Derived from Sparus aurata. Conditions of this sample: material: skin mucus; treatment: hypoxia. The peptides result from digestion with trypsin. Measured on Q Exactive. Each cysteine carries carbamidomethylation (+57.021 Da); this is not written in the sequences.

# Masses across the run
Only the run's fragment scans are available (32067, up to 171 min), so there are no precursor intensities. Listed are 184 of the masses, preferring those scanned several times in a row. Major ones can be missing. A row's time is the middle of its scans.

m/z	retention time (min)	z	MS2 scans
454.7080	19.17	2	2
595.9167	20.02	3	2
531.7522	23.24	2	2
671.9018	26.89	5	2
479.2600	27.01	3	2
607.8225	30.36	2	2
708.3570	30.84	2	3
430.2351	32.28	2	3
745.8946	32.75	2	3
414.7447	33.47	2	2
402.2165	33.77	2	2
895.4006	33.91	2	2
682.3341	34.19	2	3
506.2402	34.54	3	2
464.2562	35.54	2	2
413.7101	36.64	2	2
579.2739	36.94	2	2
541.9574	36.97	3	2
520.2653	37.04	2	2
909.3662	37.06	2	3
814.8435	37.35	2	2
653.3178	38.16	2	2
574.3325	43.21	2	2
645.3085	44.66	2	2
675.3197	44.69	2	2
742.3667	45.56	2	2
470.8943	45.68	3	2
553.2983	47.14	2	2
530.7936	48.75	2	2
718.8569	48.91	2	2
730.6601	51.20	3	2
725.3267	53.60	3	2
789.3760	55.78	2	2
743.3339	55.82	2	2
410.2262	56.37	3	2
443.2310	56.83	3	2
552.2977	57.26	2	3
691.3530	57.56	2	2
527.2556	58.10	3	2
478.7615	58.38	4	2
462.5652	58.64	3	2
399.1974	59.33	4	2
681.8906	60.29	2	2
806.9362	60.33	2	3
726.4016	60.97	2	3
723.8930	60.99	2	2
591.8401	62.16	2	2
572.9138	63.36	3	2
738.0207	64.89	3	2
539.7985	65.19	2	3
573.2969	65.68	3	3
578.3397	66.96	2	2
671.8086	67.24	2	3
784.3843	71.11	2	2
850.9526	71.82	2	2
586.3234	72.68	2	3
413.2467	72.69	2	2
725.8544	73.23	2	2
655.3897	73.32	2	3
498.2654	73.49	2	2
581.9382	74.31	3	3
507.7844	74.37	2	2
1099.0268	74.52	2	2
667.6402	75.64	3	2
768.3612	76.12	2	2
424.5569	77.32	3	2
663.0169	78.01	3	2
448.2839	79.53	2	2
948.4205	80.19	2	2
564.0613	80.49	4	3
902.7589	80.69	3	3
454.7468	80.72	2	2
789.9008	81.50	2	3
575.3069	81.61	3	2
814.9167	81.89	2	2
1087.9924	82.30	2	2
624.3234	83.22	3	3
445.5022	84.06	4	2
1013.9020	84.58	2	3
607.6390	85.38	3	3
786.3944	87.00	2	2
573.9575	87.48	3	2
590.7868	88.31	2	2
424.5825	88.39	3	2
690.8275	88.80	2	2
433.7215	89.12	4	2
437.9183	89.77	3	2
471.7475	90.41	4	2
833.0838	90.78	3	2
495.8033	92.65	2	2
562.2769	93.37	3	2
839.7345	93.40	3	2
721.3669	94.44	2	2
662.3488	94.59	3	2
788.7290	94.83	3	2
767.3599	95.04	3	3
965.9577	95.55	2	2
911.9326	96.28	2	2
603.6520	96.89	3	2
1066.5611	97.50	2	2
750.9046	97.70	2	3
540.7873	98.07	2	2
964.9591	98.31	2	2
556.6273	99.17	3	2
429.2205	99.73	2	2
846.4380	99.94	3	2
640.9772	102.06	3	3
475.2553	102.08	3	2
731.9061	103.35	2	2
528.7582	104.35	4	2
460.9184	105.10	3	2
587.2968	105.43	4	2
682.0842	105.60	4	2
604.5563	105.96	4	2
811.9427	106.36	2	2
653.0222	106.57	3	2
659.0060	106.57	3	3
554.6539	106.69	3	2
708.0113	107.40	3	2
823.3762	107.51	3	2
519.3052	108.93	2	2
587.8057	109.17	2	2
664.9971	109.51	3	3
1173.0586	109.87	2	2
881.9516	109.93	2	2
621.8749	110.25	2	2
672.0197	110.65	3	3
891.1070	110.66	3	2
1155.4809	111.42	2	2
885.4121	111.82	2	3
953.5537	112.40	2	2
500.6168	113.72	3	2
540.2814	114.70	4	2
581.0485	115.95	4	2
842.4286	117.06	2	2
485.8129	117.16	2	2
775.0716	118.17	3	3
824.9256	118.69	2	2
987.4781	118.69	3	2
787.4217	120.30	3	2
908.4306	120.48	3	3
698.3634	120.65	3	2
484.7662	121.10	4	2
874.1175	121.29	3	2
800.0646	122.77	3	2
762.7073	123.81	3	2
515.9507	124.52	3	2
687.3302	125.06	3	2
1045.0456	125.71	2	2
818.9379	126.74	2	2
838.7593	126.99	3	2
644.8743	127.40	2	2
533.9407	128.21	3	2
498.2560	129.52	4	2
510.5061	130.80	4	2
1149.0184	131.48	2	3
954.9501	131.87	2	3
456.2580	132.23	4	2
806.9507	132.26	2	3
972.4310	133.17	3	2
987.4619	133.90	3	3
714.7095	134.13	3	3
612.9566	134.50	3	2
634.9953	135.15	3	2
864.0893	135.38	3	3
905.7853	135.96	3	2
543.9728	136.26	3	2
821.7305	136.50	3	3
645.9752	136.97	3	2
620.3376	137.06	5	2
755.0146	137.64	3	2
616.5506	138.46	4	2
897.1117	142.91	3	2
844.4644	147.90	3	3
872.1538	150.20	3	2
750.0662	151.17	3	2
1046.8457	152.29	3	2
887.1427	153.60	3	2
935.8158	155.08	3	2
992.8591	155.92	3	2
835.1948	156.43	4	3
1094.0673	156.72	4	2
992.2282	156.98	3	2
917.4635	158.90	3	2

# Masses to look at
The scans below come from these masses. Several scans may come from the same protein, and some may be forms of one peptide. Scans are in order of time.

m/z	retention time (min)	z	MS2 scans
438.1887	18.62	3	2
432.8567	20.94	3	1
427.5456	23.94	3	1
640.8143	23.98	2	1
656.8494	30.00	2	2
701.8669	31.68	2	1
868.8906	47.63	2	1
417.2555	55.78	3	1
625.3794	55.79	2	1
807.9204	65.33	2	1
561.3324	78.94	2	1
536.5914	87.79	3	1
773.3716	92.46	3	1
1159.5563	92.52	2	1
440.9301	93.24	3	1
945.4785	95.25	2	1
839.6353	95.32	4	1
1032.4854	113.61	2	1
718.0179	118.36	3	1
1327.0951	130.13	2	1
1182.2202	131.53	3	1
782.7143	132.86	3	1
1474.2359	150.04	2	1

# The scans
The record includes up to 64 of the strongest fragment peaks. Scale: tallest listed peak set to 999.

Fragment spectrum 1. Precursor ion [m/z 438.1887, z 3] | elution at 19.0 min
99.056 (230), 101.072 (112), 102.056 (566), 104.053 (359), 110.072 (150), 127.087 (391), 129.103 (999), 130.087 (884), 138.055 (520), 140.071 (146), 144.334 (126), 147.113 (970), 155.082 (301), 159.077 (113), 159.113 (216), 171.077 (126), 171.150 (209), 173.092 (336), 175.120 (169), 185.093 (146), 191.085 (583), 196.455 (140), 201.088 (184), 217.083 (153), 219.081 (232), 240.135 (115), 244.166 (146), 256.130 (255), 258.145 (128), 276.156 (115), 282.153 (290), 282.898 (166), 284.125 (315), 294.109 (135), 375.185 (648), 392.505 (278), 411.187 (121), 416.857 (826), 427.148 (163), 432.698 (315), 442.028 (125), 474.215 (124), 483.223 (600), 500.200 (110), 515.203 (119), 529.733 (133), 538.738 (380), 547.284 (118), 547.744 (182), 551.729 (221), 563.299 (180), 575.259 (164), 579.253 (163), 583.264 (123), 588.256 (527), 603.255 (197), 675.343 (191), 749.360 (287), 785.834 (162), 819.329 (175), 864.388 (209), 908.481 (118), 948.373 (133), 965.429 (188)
Call: M(+15.99)AETDADRMEK (very strong)
Marked peaks:
ion	m/z
y1	147.11
y2	276.16
y4	563.30
y4^2	282.15
y6	749.36
y6^2	375.19
y7	864.39
y7^2	432.70
y8	965.43
y8^2	483.22
y9^2	547.74
y10^2	583.26
b2	219.08
y1-H2O	129.10
y1-NH3	130.09
y2-H2O	258.15
y8-H2O^2	474.22
y9-H2O^2	538.74
b2-CH4SO	155.08
b3-CH4SO	284.13
b5-CH4SO	500.20
a2	191.09
precursor-CH4SO^3	416.86
immonium E	102.06
immonium M	104.05

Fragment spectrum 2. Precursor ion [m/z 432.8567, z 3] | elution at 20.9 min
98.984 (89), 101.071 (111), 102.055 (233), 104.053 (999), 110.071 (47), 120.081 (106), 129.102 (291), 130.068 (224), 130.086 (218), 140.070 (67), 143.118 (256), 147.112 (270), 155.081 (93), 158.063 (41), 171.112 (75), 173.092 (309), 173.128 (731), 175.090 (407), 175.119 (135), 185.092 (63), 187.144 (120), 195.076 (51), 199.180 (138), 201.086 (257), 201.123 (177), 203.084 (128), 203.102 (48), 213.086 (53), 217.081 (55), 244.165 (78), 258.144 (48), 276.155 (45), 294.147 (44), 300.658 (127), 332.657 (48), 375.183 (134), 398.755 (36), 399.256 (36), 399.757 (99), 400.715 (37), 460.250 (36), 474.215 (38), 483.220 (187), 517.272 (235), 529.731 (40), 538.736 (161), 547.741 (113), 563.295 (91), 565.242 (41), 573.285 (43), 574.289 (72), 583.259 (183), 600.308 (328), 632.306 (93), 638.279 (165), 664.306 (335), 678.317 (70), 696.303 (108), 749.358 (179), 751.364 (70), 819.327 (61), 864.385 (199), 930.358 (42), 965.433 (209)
Relative to scan 1, the neutral mass is about 16.00 Da lighter. Recurring here: scan 1's y4, y6, y6^2, y7, y8, y8^2, y9^2 and y10^2. Shifted by that mass: that scan's b2 to 203.08.
Call: MAETDADRMEK (very strong)
Marked peaks:
ion	m/z
y1	147.11
y2	276.16
y4	563.30
y5	678.32
y6	749.36
y6^2	375.18
y7	864.39
y8	965.43
y8^2	483.22
y9^2	547.74
y10^2	583.26
b2	203.08
y1-H2O	129.10
y1-NH3	130.09
y2-H2O	258.14
y2-NH3^2	130.07
y8-H2O^2	474.22
y9-H2O^2	538.74
a2	175.09
internal AE-CO	173.09
internal AE	201.09
internal TD	217.08
immonium E	102.06
immonium M	104.05

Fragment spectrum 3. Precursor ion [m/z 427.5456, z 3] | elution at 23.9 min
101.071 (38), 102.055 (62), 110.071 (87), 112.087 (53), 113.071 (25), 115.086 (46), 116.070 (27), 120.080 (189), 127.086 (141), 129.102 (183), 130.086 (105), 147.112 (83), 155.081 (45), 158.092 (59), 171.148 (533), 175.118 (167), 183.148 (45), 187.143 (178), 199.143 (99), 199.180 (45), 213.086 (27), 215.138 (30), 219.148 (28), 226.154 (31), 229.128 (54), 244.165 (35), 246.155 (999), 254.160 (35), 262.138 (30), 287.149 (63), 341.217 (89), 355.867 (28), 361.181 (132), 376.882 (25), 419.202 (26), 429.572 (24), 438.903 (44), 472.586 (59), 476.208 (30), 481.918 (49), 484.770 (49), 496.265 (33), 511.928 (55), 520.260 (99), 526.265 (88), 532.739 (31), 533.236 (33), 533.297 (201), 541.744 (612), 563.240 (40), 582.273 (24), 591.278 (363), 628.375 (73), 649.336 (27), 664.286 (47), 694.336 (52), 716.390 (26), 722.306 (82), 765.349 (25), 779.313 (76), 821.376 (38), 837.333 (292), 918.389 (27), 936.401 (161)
Call: VVFRDTSDDAR (very strong)
Marked peaks:
ion	m/z
y1	175.12
y2	246.16
y3	361.18
y4	476.21
y5	563.24
y6	664.29
y7	779.31
y9^2	541.74
y10^2	591.28
b2	199.14
y1-NH3	158.09
y2-NH3	229.13
y8-NH3	918.39
y9-H2O^2	532.74
y9-NH3^2	533.24
y10-H2O^2	582.27
a2	171.15
internal FRD	419.20
immonium R-NH3	112.09
immonium F	120.08

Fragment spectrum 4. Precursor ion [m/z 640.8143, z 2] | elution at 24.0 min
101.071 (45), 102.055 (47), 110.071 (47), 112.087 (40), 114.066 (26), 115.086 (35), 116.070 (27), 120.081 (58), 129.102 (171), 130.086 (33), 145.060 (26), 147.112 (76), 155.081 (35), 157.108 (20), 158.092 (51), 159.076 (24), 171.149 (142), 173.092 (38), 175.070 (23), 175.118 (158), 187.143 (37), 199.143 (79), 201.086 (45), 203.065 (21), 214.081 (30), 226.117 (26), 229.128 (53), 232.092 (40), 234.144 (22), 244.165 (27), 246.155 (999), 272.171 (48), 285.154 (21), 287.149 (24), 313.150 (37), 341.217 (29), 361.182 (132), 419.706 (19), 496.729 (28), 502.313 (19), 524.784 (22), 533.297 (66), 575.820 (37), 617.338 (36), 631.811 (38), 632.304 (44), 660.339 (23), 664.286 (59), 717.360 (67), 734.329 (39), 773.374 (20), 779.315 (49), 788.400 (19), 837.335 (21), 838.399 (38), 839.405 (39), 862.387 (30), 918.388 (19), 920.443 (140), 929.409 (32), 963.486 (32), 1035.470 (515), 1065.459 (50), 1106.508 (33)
Same neutral mass as scan 3, in a different charge state and at about the same time. The peaks in common include that scan's b2, y1, y2, y3, y6 and y7.
Call: VVFRDTSDDAR (very strong)
Marked peaks:
ion	m/z
y1	175.12
y2	246.16
y3	361.18
y6	664.29
y7	779.32
b2	199.14
b4	502.31
b5	617.34
b8	920.44
b9	1035.47
b10	1106.51
y1-H2O	157.11
y1-NH3	158.09
y2-NH3	229.13
y8-NH3	918.39
y9-NH3	1065.46
a2	171.15
precursor-H2O^2	631.81
precursor-NH3^2	632.30
internal SD-CO	175.07
internal SD	203.07
immonium R-NH3	112.09
immonium F	120.08

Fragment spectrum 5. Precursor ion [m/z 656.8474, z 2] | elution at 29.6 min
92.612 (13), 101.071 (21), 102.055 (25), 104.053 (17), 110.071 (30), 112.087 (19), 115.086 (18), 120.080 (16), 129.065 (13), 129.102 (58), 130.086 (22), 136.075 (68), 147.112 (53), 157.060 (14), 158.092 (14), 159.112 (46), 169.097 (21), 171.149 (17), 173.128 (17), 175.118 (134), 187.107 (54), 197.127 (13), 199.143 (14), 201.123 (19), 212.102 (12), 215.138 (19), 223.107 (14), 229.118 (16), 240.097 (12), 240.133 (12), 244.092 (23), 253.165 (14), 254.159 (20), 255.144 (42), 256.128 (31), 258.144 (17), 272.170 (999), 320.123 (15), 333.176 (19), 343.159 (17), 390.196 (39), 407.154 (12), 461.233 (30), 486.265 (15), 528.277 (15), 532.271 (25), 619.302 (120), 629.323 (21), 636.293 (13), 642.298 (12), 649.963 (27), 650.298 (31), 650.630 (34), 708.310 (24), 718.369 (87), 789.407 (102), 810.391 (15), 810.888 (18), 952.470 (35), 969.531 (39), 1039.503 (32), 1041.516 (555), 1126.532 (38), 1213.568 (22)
Call: IREEEVAVDPR (strong)
Marked peaks:
ion	m/z
y1	175.12
y2	272.17
y4	486.27
b4	528.28
b9	1041.52
y1-NH3	158.09
y2-H2O	254.16
y2-NH3	255.14
b2-NH3	253.17
b7-NH3	810.39
internal EV-CO	201.12
internal EV	229.12
immonium E	102.06
immonium R-NH3	112.09

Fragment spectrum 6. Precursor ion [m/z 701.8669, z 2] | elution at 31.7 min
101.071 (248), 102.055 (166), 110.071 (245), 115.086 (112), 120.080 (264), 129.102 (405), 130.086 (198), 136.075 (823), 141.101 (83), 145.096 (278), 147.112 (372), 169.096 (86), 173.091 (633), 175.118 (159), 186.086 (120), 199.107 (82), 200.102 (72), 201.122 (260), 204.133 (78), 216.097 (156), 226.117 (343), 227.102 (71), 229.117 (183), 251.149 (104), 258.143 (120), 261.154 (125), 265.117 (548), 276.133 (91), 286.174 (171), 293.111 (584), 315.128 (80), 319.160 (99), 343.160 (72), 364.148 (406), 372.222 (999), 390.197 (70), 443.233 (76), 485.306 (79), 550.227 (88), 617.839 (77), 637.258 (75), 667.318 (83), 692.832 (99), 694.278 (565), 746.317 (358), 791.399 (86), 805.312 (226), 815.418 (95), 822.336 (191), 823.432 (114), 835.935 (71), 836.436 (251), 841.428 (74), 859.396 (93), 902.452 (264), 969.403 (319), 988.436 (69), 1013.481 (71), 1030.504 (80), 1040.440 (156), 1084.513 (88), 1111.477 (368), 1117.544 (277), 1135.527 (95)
Call: TALSQSDTNIPQK (strong)
Marked peaks:
ion	m/z
y1	147.11
y3	372.22
y4	485.31
y7	815.42
y8	902.45
y9	1030.50
y10	1117.54
b2	173.09
b3	286.17
y1-H2O	129.10
y1-NH3	130.09
y2-NH3	258.14
b10-H2O	1013.48
a2	145.10
immonium Q	101.07
Further peaks fit a co-eluting peptide: VENAELPEDEEK (2+), giving b2 229.12, b3 343.16, y6 746.32, y7 859.40, y8 988.44

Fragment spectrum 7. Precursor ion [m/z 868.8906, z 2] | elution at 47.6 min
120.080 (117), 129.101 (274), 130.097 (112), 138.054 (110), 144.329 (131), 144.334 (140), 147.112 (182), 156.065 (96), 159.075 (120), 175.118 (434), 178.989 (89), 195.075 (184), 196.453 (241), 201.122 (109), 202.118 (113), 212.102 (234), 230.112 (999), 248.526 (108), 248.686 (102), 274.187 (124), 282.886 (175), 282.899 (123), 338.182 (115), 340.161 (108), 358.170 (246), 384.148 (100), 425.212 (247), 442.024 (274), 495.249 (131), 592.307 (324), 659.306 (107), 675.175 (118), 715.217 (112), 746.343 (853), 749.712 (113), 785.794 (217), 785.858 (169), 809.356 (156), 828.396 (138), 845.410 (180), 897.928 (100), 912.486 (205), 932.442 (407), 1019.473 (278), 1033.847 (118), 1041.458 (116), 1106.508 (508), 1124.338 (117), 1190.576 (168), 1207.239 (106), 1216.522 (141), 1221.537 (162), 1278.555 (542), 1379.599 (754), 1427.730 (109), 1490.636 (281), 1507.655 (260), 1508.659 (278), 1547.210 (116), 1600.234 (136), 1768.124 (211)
Call: TQQTGDSSSVSSFSYR (very strong)
Marked peaks:
ion	m/z
y1	175.12
y2	338.18
y3	425.21
y5	659.31
y6	746.34
y7	845.41
y8	932.44
y9	1019.47
y10	1106.51
y11	1221.54
y12	1278.56
y13	1379.60
y14	1507.66
b2	230.11
b3	358.17
y14-NH3	1490.64
y15-H2O^2	809.36
b2-H2O	212.10
b3-H2O	340.16
a2	202.12
internal TG	159.08
immonium F	120.08
y14 13C	1508.66

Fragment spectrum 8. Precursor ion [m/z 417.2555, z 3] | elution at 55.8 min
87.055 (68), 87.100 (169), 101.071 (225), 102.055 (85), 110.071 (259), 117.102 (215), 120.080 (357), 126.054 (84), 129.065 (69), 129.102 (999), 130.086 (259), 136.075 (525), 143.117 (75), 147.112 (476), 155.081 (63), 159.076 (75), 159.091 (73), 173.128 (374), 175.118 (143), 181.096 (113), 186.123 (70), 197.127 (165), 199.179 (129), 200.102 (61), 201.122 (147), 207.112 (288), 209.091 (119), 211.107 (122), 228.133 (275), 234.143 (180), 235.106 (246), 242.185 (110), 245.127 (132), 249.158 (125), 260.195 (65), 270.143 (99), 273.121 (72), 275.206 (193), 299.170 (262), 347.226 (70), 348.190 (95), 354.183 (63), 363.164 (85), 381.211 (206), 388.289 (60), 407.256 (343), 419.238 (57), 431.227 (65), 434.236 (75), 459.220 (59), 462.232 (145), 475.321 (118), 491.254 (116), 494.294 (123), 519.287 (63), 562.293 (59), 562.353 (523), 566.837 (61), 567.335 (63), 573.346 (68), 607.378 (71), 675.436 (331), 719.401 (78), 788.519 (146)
Call: VQAYIISSLKK (very strong)
Marked peaks:
ion	m/z
y1	147.11
y2	275.21
y3	388.29
y4	475.32
y5	562.35
y6	675.44
y7	788.52
b2	228.13
b3	299.17
b4	462.23
y1-H2O	129.10
y1-NH3	130.09
y10-H2O^2	566.84
b2-NH3	211.11
a4	434.24
internal AYI	348.19
internal QAY	363.16
immonium Q	101.07
immonium Y	136.08
y10-H2O^2 13C	567.34

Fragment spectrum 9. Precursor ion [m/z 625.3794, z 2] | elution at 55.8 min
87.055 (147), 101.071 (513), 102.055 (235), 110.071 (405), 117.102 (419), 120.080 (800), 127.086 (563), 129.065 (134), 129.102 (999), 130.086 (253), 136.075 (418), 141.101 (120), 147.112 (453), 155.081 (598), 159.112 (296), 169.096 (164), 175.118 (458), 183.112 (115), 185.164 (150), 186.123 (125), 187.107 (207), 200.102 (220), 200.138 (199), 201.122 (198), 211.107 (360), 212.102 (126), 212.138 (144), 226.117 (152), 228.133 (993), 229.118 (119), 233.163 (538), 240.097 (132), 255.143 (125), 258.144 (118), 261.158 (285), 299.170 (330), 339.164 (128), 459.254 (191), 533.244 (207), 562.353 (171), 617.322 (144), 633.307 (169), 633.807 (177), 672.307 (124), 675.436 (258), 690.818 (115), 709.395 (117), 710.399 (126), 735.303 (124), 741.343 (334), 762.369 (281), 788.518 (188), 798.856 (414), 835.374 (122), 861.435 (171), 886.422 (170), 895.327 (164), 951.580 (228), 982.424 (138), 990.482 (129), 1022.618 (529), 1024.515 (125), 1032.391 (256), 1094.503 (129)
The same neutral mass as scan 8, in a different charge state and at about the same time. Recurring here: that scan's b2, b3, y1, y5, y6 and y7.
Call: VQAYIISSLKK (very strong)
Marked peaks:
ion	m/z
y1	147.11
y5	562.35
y6	675.44
y7	788.52
y8	951.58
y9	1022.62
b2	228.13
b3	299.17
y1-H2O	129.10
y1-NH3	130.09
b2-NH3	211.11
a2	200.14
immonium Q	101.07
immonium Y	136.08

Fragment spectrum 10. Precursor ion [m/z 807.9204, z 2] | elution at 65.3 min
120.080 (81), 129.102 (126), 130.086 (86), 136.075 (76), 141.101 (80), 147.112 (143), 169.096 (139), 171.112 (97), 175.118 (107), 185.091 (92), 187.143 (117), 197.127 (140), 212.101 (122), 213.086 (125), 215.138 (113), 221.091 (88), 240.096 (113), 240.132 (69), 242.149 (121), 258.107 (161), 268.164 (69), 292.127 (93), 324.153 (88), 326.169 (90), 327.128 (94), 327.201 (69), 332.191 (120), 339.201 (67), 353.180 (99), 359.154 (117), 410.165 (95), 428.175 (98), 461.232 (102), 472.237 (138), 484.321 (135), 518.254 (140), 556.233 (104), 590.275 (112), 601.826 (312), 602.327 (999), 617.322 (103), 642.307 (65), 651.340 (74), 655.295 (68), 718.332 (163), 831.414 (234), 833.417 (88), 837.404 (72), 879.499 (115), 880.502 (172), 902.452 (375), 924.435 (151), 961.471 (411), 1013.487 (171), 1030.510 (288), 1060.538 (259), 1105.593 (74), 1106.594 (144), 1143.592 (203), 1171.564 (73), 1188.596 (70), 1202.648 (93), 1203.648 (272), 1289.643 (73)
Call: LTEQLQALQEEGQK (very strong)
Marked peaks:
ion	m/z
y1	147.11
y3	332.19
y4	461.23
y5	590.28
y6	718.33
y7	831.41
y8	902.45
y9	1030.51
y10	1143.59
b2	215.14
b4	472.24
y1-H2O	129.10
y1-NH3	130.09
y9-NH3	1013.49
b2-H2O	197.13
b3-H2O	326.17
a2	187.14
internal TEQ	359.15
Further peaks fit a co-eluting peptide: GYAFNHSADFETVR (2+), giving y1 175.12, b2 221.09, b3 292.13, y5 651.34, y7 837.40, y8 924.44

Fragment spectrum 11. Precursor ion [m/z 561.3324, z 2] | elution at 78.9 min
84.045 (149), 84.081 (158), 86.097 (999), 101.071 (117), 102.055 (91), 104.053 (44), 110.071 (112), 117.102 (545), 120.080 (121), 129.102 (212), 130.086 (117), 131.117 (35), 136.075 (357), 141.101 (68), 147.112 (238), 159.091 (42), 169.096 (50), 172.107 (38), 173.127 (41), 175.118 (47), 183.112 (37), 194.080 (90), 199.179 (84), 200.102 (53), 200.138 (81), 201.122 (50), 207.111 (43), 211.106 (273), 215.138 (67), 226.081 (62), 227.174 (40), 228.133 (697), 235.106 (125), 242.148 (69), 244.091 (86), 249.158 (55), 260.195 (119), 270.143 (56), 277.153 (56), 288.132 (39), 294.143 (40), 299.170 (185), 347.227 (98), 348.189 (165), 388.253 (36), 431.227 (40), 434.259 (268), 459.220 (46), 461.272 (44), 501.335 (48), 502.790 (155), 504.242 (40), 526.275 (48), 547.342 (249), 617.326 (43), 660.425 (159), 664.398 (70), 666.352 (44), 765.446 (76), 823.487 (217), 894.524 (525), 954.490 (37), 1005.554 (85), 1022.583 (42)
Compared with scan 9, this peptide measures about 128.09 Da lighter. Shared peaks include that scan's b2, b3 and y1. Shifted by that mass: scan 9's y5 to 434.26 (y4 here), y6 to 547.34 (y5 here), y7 to 660.43 (y6 here), y8 to 823.49 (y7 here), y9 to 894.52 (y8 here).
Call: VQAYIISSLK (very strong)
Marked peaks:
ion	m/z
y1	147.11
y2	260.20
y3	347.23
y4	434.26
y5	547.34
y6	660.43
y7	823.49
y8	894.52
y9	1022.58
b2	228.13
b3	299.17
y1-H2O	129.10
y1-NH3	130.09
y9-NH3	1005.55
y9-H2O^2	502.79
b2-NH3	211.11
a2	200.14
internal QA-CO	172.11
internal IS-CO	173.13
internal IS-H2O	183.11
internal II-CO	199.18
internal QA	200.10
internal IS	201.12
internal AY-CO	207.11
internal II	227.17
internal AY	235.11
internal YI-CO	249.16
internal YI	277.15
internal AYI	348.19
internal AYII	461.27
immonium Q-NH3	84.05
immonium K-NH3	84.08
immonium L/I	86.10
immonium Q	101.07
immonium Y	136.08

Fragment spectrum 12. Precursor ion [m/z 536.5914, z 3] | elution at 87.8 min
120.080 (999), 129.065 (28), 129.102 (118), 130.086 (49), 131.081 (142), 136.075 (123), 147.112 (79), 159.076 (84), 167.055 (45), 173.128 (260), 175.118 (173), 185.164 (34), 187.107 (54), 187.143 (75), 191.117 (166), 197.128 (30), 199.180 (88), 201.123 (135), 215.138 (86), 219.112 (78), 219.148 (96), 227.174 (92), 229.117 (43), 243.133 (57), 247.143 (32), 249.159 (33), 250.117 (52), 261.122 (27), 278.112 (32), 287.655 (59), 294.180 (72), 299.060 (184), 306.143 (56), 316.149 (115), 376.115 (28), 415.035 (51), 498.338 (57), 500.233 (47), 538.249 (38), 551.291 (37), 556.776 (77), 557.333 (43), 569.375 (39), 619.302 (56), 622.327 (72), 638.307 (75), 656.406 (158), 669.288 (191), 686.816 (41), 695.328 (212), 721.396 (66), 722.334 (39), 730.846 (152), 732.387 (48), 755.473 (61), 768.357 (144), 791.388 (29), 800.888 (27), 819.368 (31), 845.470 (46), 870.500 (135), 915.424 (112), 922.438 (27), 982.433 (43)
Call: FANYLYFDRQDR (very strong)
Marked peaks:
ion	m/z
y1	175.12
y4^2	287.66
y7^2	500.23
y8^2	556.78
y9^2	638.31
y10^2	695.33
y11^2	730.85
b2	219.11
y6-NH3	819.37
y7-NH3	982.43
y10-NH3^2	686.82
y11-NH3^2	722.33
a2	191.12
immonium F	120.08
immonium Y	136.08

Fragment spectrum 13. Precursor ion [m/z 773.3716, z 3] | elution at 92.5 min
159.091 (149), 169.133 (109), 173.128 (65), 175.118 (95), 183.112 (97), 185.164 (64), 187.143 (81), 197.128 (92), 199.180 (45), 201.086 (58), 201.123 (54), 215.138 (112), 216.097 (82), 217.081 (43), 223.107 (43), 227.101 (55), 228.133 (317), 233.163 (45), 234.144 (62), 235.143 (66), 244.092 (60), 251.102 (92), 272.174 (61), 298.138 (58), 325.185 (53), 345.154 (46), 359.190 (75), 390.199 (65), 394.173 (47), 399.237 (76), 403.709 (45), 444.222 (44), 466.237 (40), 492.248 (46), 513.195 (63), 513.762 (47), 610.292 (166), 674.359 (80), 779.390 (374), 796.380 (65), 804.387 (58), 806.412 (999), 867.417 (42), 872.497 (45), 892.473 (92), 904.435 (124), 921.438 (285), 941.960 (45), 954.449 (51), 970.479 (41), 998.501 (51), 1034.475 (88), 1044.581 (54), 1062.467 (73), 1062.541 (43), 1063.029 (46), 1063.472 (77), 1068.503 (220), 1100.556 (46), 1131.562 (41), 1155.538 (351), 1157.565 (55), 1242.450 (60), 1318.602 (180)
Call: VSDTYSGPSSLSSSALPEATAYK (weak)
Marked peaks:
ion	m/z
y7	779.39
y7^2	390.20
y8	892.47

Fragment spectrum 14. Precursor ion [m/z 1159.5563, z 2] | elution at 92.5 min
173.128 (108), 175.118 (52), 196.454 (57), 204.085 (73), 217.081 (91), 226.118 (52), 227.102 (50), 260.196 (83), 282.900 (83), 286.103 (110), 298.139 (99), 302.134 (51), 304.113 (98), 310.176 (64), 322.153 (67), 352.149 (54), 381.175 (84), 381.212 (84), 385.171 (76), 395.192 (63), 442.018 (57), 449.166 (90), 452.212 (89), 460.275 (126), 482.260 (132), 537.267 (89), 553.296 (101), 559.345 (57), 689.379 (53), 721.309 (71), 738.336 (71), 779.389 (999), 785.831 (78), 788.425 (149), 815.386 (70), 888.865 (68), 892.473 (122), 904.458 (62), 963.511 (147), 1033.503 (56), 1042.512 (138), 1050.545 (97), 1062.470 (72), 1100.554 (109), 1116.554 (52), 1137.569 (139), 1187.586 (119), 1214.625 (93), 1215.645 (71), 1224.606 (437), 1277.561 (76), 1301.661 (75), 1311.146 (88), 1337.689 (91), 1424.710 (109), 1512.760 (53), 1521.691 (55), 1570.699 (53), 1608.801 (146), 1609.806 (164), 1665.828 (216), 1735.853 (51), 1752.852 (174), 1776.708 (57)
Call: VSDTYSGPSSLSSSALPEATAYK (very strong)
Marked peaks:
ion	m/z
y2	310.18
y3	381.21
y4	482.26
y5	553.30
y7	779.39
y8	892.47
y9	963.51
y10	1050.55
y11	1137.57
y12	1224.61
y13	1337.69
y14	1424.71
y16	1608.80
y17	1665.83
y18	1752.85
b3	302.13
y10-NH3	1033.50
y18-NH3	1735.85
b4-H2O	385.17
b16-H2O	1521.69
internal DT	217.08
internal PE	227.10
internal SDT-H2O	286.10
internal PEA	298.14
internal SDT	304.11
internal TYS	352.15
y16 13C	1609.81

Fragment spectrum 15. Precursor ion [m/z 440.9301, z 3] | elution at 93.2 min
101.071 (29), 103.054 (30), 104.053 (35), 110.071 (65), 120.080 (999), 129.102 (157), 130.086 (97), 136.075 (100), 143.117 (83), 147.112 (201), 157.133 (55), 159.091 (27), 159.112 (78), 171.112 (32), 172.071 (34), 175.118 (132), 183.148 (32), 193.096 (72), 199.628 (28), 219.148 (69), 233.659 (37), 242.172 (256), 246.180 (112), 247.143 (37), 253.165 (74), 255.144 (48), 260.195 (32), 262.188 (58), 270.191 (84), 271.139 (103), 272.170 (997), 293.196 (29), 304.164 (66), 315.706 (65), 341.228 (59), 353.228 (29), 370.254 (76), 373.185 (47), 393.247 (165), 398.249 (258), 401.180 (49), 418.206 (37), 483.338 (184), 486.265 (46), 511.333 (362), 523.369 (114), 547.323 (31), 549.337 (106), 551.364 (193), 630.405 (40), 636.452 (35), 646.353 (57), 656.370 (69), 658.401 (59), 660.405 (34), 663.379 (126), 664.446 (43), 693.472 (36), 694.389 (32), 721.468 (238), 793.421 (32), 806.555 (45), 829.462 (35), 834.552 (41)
Call: LRQIFNGVFVK (very strong)
Marked peaks:
ion	m/z
y1	147.11
y2	246.18
y3	393.25
y5	549.34
y6	663.38
b2	270.19
b3	398.25
b3^2	199.63
b4	511.33
b5	658.40
b7	829.46
y1-H2O	129.10
y1-NH3	130.09
y6-NH3	646.35
y7-NH3	793.42
b2-NH3	253.17
a3	370.25
a4	483.34
a5	630.41
internal NG	172.07
internal VF-CO	219.15
internal VF	247.14
internal NGV	271.14
internal GVF	304.16
internal FNGV	418.21
immonium Q	101.07
immonium F	120.08
Further peaks fit a co-eluting peptide: AIRPILGIVDPR (3+), giving y1 175.12, y2 272.17, b3 341.23, y4 486.27, b5 551.36, y6 656.37, b6 664.45, b7 721.47, b8 834.55

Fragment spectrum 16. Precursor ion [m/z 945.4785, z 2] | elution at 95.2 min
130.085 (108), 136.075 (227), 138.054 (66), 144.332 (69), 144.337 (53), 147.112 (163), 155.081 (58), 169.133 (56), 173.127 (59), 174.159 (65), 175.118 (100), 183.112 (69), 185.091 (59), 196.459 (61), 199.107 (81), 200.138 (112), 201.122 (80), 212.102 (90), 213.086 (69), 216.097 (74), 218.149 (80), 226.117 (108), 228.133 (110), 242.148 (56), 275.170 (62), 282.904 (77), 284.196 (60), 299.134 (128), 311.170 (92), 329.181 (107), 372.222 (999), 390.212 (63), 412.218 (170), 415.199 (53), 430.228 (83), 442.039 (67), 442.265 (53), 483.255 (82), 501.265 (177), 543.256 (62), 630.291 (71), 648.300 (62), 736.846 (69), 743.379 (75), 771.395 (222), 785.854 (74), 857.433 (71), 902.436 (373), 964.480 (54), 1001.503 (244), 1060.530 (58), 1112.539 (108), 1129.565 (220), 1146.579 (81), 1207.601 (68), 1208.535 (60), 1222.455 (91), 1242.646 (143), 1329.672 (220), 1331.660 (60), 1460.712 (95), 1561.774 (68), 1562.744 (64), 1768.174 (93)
Call: LSQTMSLQVMGNVEPGAK (very strong)
Marked peaks:
ion	m/z
y1	147.11
y2	218.15
y3	275.17
y4	372.22
y5	501.27
y8	771.40
y9	902.44
y10	1001.50
y11	1129.57
y12	1242.65
y13	1329.67
y14	1460.71
y15	1561.77
b2	201.12
b3	329.18
b4	430.23
b6	648.30
y1-NH3	130.09
y2-H2O	200.14
y5-H2O	483.26
y11-NH3	1112.54
b2-H2O	183.11
b3-H2O	311.17
b4-H2O	412.22
b5-H2O	543.26
b6-H2O	630.29
b7-H2O	743.38
a2	173.13
internal PG	155.08
internal SQ	216.10
internal PGA	226.12
internal QV	228.13
internal LQ	242.15

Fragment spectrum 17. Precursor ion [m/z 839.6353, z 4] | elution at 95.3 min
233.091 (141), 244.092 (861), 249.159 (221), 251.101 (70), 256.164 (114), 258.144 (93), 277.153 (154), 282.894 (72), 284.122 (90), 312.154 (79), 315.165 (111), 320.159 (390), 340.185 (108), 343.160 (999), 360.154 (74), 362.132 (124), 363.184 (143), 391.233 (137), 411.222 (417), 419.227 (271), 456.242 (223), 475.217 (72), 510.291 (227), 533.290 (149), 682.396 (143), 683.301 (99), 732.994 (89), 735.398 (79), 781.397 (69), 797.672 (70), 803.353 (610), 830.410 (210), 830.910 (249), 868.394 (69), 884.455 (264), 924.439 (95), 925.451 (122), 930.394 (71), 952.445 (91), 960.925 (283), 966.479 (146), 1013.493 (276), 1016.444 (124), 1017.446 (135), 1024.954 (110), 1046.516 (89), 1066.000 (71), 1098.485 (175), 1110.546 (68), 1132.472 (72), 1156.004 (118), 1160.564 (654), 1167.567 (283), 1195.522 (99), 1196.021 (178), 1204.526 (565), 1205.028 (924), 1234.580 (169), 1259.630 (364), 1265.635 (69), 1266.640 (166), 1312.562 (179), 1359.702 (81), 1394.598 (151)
Call: NEVILYSEPDFQGECHYIDRNQDAVSEK (strong)
Marked peaks:
ion	m/z
y3	363.18
y5	533.29
y9	1046.52
y16^2	960.93
y17^2	1024.95
y18^2	1098.49
y19^2	1156.00
y20^2	1204.53
y20^3	803.35
y22^2	1312.56
b2	244.09
b3	343.16
b4	456.24
y2-H2O	258.14
y17-NH3^2	1016.44
y20-H2O^2	1195.52
y20-NH3^2	1196.02
a3	315.17
internal YS-H2O	233.09
internal LY-CO	249.16
internal YS	251.10
internal LY	277.15
internal PDF	360.15
y20^2 13C	1205.03

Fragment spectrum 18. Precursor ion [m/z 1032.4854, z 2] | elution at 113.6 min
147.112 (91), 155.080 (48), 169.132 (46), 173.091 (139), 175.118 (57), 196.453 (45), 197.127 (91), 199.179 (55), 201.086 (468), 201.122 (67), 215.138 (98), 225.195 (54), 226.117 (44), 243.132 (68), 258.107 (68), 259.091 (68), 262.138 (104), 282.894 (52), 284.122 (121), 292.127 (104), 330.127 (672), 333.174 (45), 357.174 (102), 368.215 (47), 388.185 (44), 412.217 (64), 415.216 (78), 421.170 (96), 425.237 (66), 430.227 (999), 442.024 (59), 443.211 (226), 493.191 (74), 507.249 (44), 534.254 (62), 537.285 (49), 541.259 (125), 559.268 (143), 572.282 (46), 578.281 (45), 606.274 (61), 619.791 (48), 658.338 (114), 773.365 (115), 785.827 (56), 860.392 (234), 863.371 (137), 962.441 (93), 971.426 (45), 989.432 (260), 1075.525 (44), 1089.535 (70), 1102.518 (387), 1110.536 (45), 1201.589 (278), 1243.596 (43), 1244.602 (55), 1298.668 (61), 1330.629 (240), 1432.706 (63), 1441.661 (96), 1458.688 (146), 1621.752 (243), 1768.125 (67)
Call: AEEIYQEVLESDVEPADK (very strong)
Marked peaks:
ion	m/z
y1	147.11
y2	262.14
y3	333.17
y4	430.23
y5	559.27
y6	658.34
y7	773.37
y8	860.39
y9	989.43
y10	1102.52
y11	1201.59
y12	1330.63
y13	1458.69
y14	1621.75
b2	201.09
b3	330.13
b4	443.21
b5	606.27
b7	863.37
b8	962.44
b9	1075.53
y4-H2O	412.22
y5-H2O	541.26
y9-H2O	971.43
y13-NH3	1441.66
a2	173.09
a4	415.22
a5	578.28
internal EI-CO	215.14
internal EI	243.13
internal QE	258.11
internal EE	259.09
internal PAD	284.12
internal YQ	292.13
internal QEV	357.17
internal YQE	421.17
internal EIYQ	534.25

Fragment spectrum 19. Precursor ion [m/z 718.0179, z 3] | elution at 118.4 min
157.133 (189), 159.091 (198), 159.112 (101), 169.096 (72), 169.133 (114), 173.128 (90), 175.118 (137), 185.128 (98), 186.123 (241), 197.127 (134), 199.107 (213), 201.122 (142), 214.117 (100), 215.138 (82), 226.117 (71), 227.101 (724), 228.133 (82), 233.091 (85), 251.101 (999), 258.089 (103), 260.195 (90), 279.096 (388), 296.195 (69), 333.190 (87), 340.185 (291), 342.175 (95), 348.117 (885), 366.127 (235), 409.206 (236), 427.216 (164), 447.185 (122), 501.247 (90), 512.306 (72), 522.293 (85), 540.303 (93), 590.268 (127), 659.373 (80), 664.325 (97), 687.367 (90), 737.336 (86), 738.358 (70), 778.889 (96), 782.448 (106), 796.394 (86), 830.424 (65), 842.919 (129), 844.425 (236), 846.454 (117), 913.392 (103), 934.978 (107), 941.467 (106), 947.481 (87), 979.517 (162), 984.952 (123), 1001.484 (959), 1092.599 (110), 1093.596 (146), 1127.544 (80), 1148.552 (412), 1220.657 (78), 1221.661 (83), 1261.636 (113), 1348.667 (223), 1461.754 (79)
Call: DYSVPEISLFPEENAEGKK (strong)
Marked peaks:
ion	m/z
y9	1001.48
y9^2	501.25
y10	1148.55
y11	1261.64
y12	1348.67
y13	1461.75
y15^2	844.43
b2	279.10
b3	366.13
b3-H2O	348.12
b4-H2O	447.19
a2	251.10
internal VP-CO	169.13
internal IS-CO	173.13
internal GK	186.12
internal VP	197.13
internal PE-CO	199.11
internal IS	201.12
internal PE	227.10
internal PEI	340.19
internal PEIS	427.22
internal PEISL	540.30
internal PEISLF	687.37

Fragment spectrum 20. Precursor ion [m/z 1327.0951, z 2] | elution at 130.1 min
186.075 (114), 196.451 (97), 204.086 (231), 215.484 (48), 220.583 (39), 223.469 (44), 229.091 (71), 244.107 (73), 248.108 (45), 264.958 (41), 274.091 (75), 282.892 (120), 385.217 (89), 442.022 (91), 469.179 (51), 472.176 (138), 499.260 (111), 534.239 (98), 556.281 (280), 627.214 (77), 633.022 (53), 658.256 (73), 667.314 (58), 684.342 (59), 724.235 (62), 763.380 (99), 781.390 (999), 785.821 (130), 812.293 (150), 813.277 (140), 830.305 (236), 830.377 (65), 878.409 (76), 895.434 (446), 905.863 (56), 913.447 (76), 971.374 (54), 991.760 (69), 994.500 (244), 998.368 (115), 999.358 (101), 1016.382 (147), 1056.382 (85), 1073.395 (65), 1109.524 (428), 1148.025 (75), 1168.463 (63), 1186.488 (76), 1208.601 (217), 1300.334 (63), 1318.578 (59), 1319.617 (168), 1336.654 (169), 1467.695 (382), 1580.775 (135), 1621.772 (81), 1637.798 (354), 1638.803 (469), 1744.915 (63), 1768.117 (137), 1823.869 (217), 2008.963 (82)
Call: DGWGDGGNAWGLMQVDVNPQGGGHTK (very strong)
Marked peaks:
ion	m/z
y3	385.22
y5	499.26
y6	556.28
y7	684.34
y8	781.39
y9	895.43
y10	994.50
y11	1109.52
y12	1208.60
y13	1336.65
y14	1467.70
y15	1580.78
y16	1637.80
y17	1823.87
y19	2008.96
y23^2	1148.03
b9	830.31
b10	1016.38
b11	1073.40
b12	1186.49
y7-NH3	667.31
y8-H2O	763.38
y9-NH3	878.41
y13-NH3	1319.62
b7-H2O	627.21
b9-H2O	812.29
b9-NH3	813.28
b10-H2O	998.37
b10-NH3	999.36
b11-NH3	1056.38
b12-H2O	1168.46
precursor-NH3^2	1318.58
internal GGN	229.09
internal GW	244.11
internal PQGGGH	534.24
y16 13C	1638.80

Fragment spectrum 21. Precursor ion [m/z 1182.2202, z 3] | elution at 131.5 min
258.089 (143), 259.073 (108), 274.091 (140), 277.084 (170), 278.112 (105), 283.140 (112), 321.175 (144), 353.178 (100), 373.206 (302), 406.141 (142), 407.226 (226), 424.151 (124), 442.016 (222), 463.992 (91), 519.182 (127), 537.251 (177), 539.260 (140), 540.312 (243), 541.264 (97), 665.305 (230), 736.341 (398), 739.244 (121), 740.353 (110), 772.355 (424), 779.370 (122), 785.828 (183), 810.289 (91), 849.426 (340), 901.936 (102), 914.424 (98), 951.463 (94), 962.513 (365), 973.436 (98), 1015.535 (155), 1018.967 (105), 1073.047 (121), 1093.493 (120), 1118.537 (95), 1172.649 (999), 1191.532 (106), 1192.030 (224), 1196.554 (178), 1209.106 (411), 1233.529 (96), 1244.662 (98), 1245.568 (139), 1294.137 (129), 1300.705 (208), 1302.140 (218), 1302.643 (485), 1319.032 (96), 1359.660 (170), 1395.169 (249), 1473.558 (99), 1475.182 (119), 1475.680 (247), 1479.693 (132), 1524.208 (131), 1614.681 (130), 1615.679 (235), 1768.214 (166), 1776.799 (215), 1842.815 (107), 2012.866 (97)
Call: GFYNNCADWGSQDNRICSVQPILLAQSESSK (strong)
Marked peaks:
ion	m/z
y3	321.18
y5	537.25
y6	665.31
y7	736.34
y8	849.43
y9	962.51
y11	1172.65
y12	1300.71
y18^2	1015.54
y19^2	1073.05
y22^2	1209.11
y23^2	1302.14
y24^2	1359.66
y25^2	1395.17
y26^2	1475.18
b6-NH3	739.24
b7-NH3	810.29
y23^2 13C	1302.64
y26^2 13C	1475.68

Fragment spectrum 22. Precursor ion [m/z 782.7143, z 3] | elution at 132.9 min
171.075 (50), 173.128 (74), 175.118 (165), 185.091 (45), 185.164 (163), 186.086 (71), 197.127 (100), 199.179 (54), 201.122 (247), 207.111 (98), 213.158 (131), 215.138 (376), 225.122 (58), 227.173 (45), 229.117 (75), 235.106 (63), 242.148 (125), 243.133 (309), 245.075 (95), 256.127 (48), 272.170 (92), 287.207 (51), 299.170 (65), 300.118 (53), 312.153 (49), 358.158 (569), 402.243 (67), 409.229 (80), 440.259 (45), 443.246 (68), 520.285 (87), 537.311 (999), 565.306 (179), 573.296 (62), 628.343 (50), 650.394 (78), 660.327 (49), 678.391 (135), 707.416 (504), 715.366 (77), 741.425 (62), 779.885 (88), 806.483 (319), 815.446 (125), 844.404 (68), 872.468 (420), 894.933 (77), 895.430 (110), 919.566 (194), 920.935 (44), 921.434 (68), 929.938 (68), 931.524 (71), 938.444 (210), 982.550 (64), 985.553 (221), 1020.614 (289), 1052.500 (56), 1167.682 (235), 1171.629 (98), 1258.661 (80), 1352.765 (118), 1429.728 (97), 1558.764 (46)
Call: LEDISTEEGNSWLGHIYNLR (very strong)
Marked peaks:
ion	m/z
y1	175.12
y3	402.24
y4	565.31
y5	678.39
y6	815.45
y7	872.47
y8	985.55
y9	1171.63
y10	1258.66
y12	1429.73
y12^2	715.37
y13	1558.76
y13^2	779.89
y14^2	844.40
y15^2	894.93
y16^2	938.44
y18^2	1052.50
b2	243.13
b3	358.16
y16-NH3^2	929.94
b2-H2O	225.12
a2	215.14
y15^2 13C	895.43
Further peaks fit a co-eluting peptide: VLGQFTLVGIPPAPR (2+), giving b2 213.16, y2 272.17, y4 440.26, y5 537.31, y6 650.39, y7 707.42, y8 806.48, y9 919.57, y10 1020.61, y11 1167.68, y13 1352.77

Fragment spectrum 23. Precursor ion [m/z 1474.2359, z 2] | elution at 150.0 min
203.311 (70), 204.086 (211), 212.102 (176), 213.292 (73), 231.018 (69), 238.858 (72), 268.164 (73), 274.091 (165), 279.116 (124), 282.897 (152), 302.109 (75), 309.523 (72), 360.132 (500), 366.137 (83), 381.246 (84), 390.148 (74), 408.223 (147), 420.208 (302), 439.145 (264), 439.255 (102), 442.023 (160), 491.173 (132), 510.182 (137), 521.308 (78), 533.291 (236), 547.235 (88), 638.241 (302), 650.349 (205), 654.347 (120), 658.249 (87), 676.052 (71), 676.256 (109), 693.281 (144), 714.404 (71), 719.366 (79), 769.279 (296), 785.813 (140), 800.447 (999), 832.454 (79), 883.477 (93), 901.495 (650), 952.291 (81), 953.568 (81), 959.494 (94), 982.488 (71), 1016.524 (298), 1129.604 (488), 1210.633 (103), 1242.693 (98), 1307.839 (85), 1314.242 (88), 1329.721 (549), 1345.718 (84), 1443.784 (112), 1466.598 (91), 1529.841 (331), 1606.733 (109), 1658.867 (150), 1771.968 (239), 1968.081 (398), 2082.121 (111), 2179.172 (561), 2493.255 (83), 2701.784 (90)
Call: FMCAQMPNPVLESISIIDTPGILSGEK (very strong)
Marked peaks:
ion	m/z
y4	420.21
y5	533.29
y8	800.45
y9	901.50
y10	1016.52
y11	1129.60
y12	1242.69
y13	1329.72
y15	1529.84
y16	1658.87
y17	1771.97
y19	1968.08
y20	2082.12
y21	2179.17
b2	279.12
b3	439.15
b4	510.18
b5	638.24
b6	769.28
y9-H2O	883.48
y23-H2O^2	1210.63
internal PN	212.10
internal PGI	268.16
internal CAQ	360.13
internal PGIL	381.25
internal PNPV	408.22
internal PVLE	439.26
internal MCAQ	491.17
internal PNPVL	521.31
internal PNPVLE	650.35

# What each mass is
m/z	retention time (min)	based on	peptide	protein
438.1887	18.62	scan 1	M(+15.99)AETDADRMEK	lys
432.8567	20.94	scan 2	MAETDADRMEK	lys
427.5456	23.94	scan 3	VVFRDTSDDAR	Uncharacterized LOC115578787 (A0A671VS94)
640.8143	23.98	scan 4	VVFRDTSDDAR	Uncharacterized LOC115578787 (A0A671VS94)
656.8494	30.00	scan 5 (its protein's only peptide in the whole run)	IREEEVAVDPR	nolc1 (rests on one peptide)
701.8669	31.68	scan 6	TALSQSDTNIPQK	SMC2
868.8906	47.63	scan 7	TQQTGDSSSVSSFSYR	GRIPAP1
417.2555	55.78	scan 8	VQAYIISSLKK	EHD1
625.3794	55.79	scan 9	VQAYIISSLKK	EHD1
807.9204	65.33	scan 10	LTEQLQALQEEGQK	SMC2
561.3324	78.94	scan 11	VQAYIISSLK	EHD1
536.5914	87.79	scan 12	FANYLYFDRQDR	Interferon-induced protein with tetratricopeptide repeats 1-like (A0A671USZ8)
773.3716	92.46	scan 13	VSDTYSGPSSLSSSALPEATAYK (uncertain)	Uncharacterized LOC115578787 (A0A671VS94), if the peptide is right
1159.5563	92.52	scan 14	VSDTYSGPSSLSSSALPEATAYK	Uncharacterized LOC115578787 (A0A671VS94)
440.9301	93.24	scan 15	LRQIFNGVFVK	RPL7
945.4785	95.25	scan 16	LSQTMSLQVMGNVEPGAK	Uncharacterized LOC115578787 (A0A671VS94)
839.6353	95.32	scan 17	NEVILYSEPDFQGECHYIDRNQDAVSEK	Uncharacterized LOC115578787 (A0A671VS94)
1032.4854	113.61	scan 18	AEEIYQEVLESDVEPADK	Interferon-induced protein with tetratricopeptide repeats 1-like (A0A671USZ8)
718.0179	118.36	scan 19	DYSVPEISLFPEENAEGKK	Uncharacterized LOC115578787 (A0A671VS94)
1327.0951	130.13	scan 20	DGWGDGGNAWGLMQVDVNPQGGGHTK	lys
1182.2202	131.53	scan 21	GFYNNCADWGSQDNRICSVQPILLAQSESSK	Uncharacterized LOC115578787 (A0A671VS94)
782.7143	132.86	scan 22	LEDISTEEGNSWLGHIYNLR	Interferon-induced protein with tetratricopeptide repeats 1-like (A0A671USZ8)
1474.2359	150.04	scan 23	FMCAQMPNPVLESISIIDTPGILSGEK	EHD1

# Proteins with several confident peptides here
- Scans 1, 2 and 20: 2 peptides of Lysozyme g (lys, B2RFG5). These scans cover residues 35-45 and 80-105 of its 188 residues.
- Scans 3, 4, 14, 16, 17, 19 and 21: 6 peptides of Uncharacterized LOC115578787 (LOC115578787, A0A671VS94). These scans cover residues 1234-1256, 1884-1913, 2148-2178, 2181-2208 and 2405-2422 of its 2486 residues. Scan 13 may belong here too.
- Scans 6 and 10: 2 peptides of Structural maintenance of chromosomes protein (SMC2, A0A671YH47). These scans cover residues 355-368 and 1171-1183 of its 1200 residues.
- Scans 8, 9, 11 and 23: 3 peptides of EH domain-containing protein 1 (EHD1, A0A671WGY5). These scans cover residues 131-157 and 301-311 of its 532 residues.
- Scans 12, 18 and 22: 3 peptides of Interferon-induced protein with tetratricopeptide repeats 1-like (LOC115590993, A0A671USZ8). These scans cover residues 36-55, 350-367 and 374-385 of its 436 residues.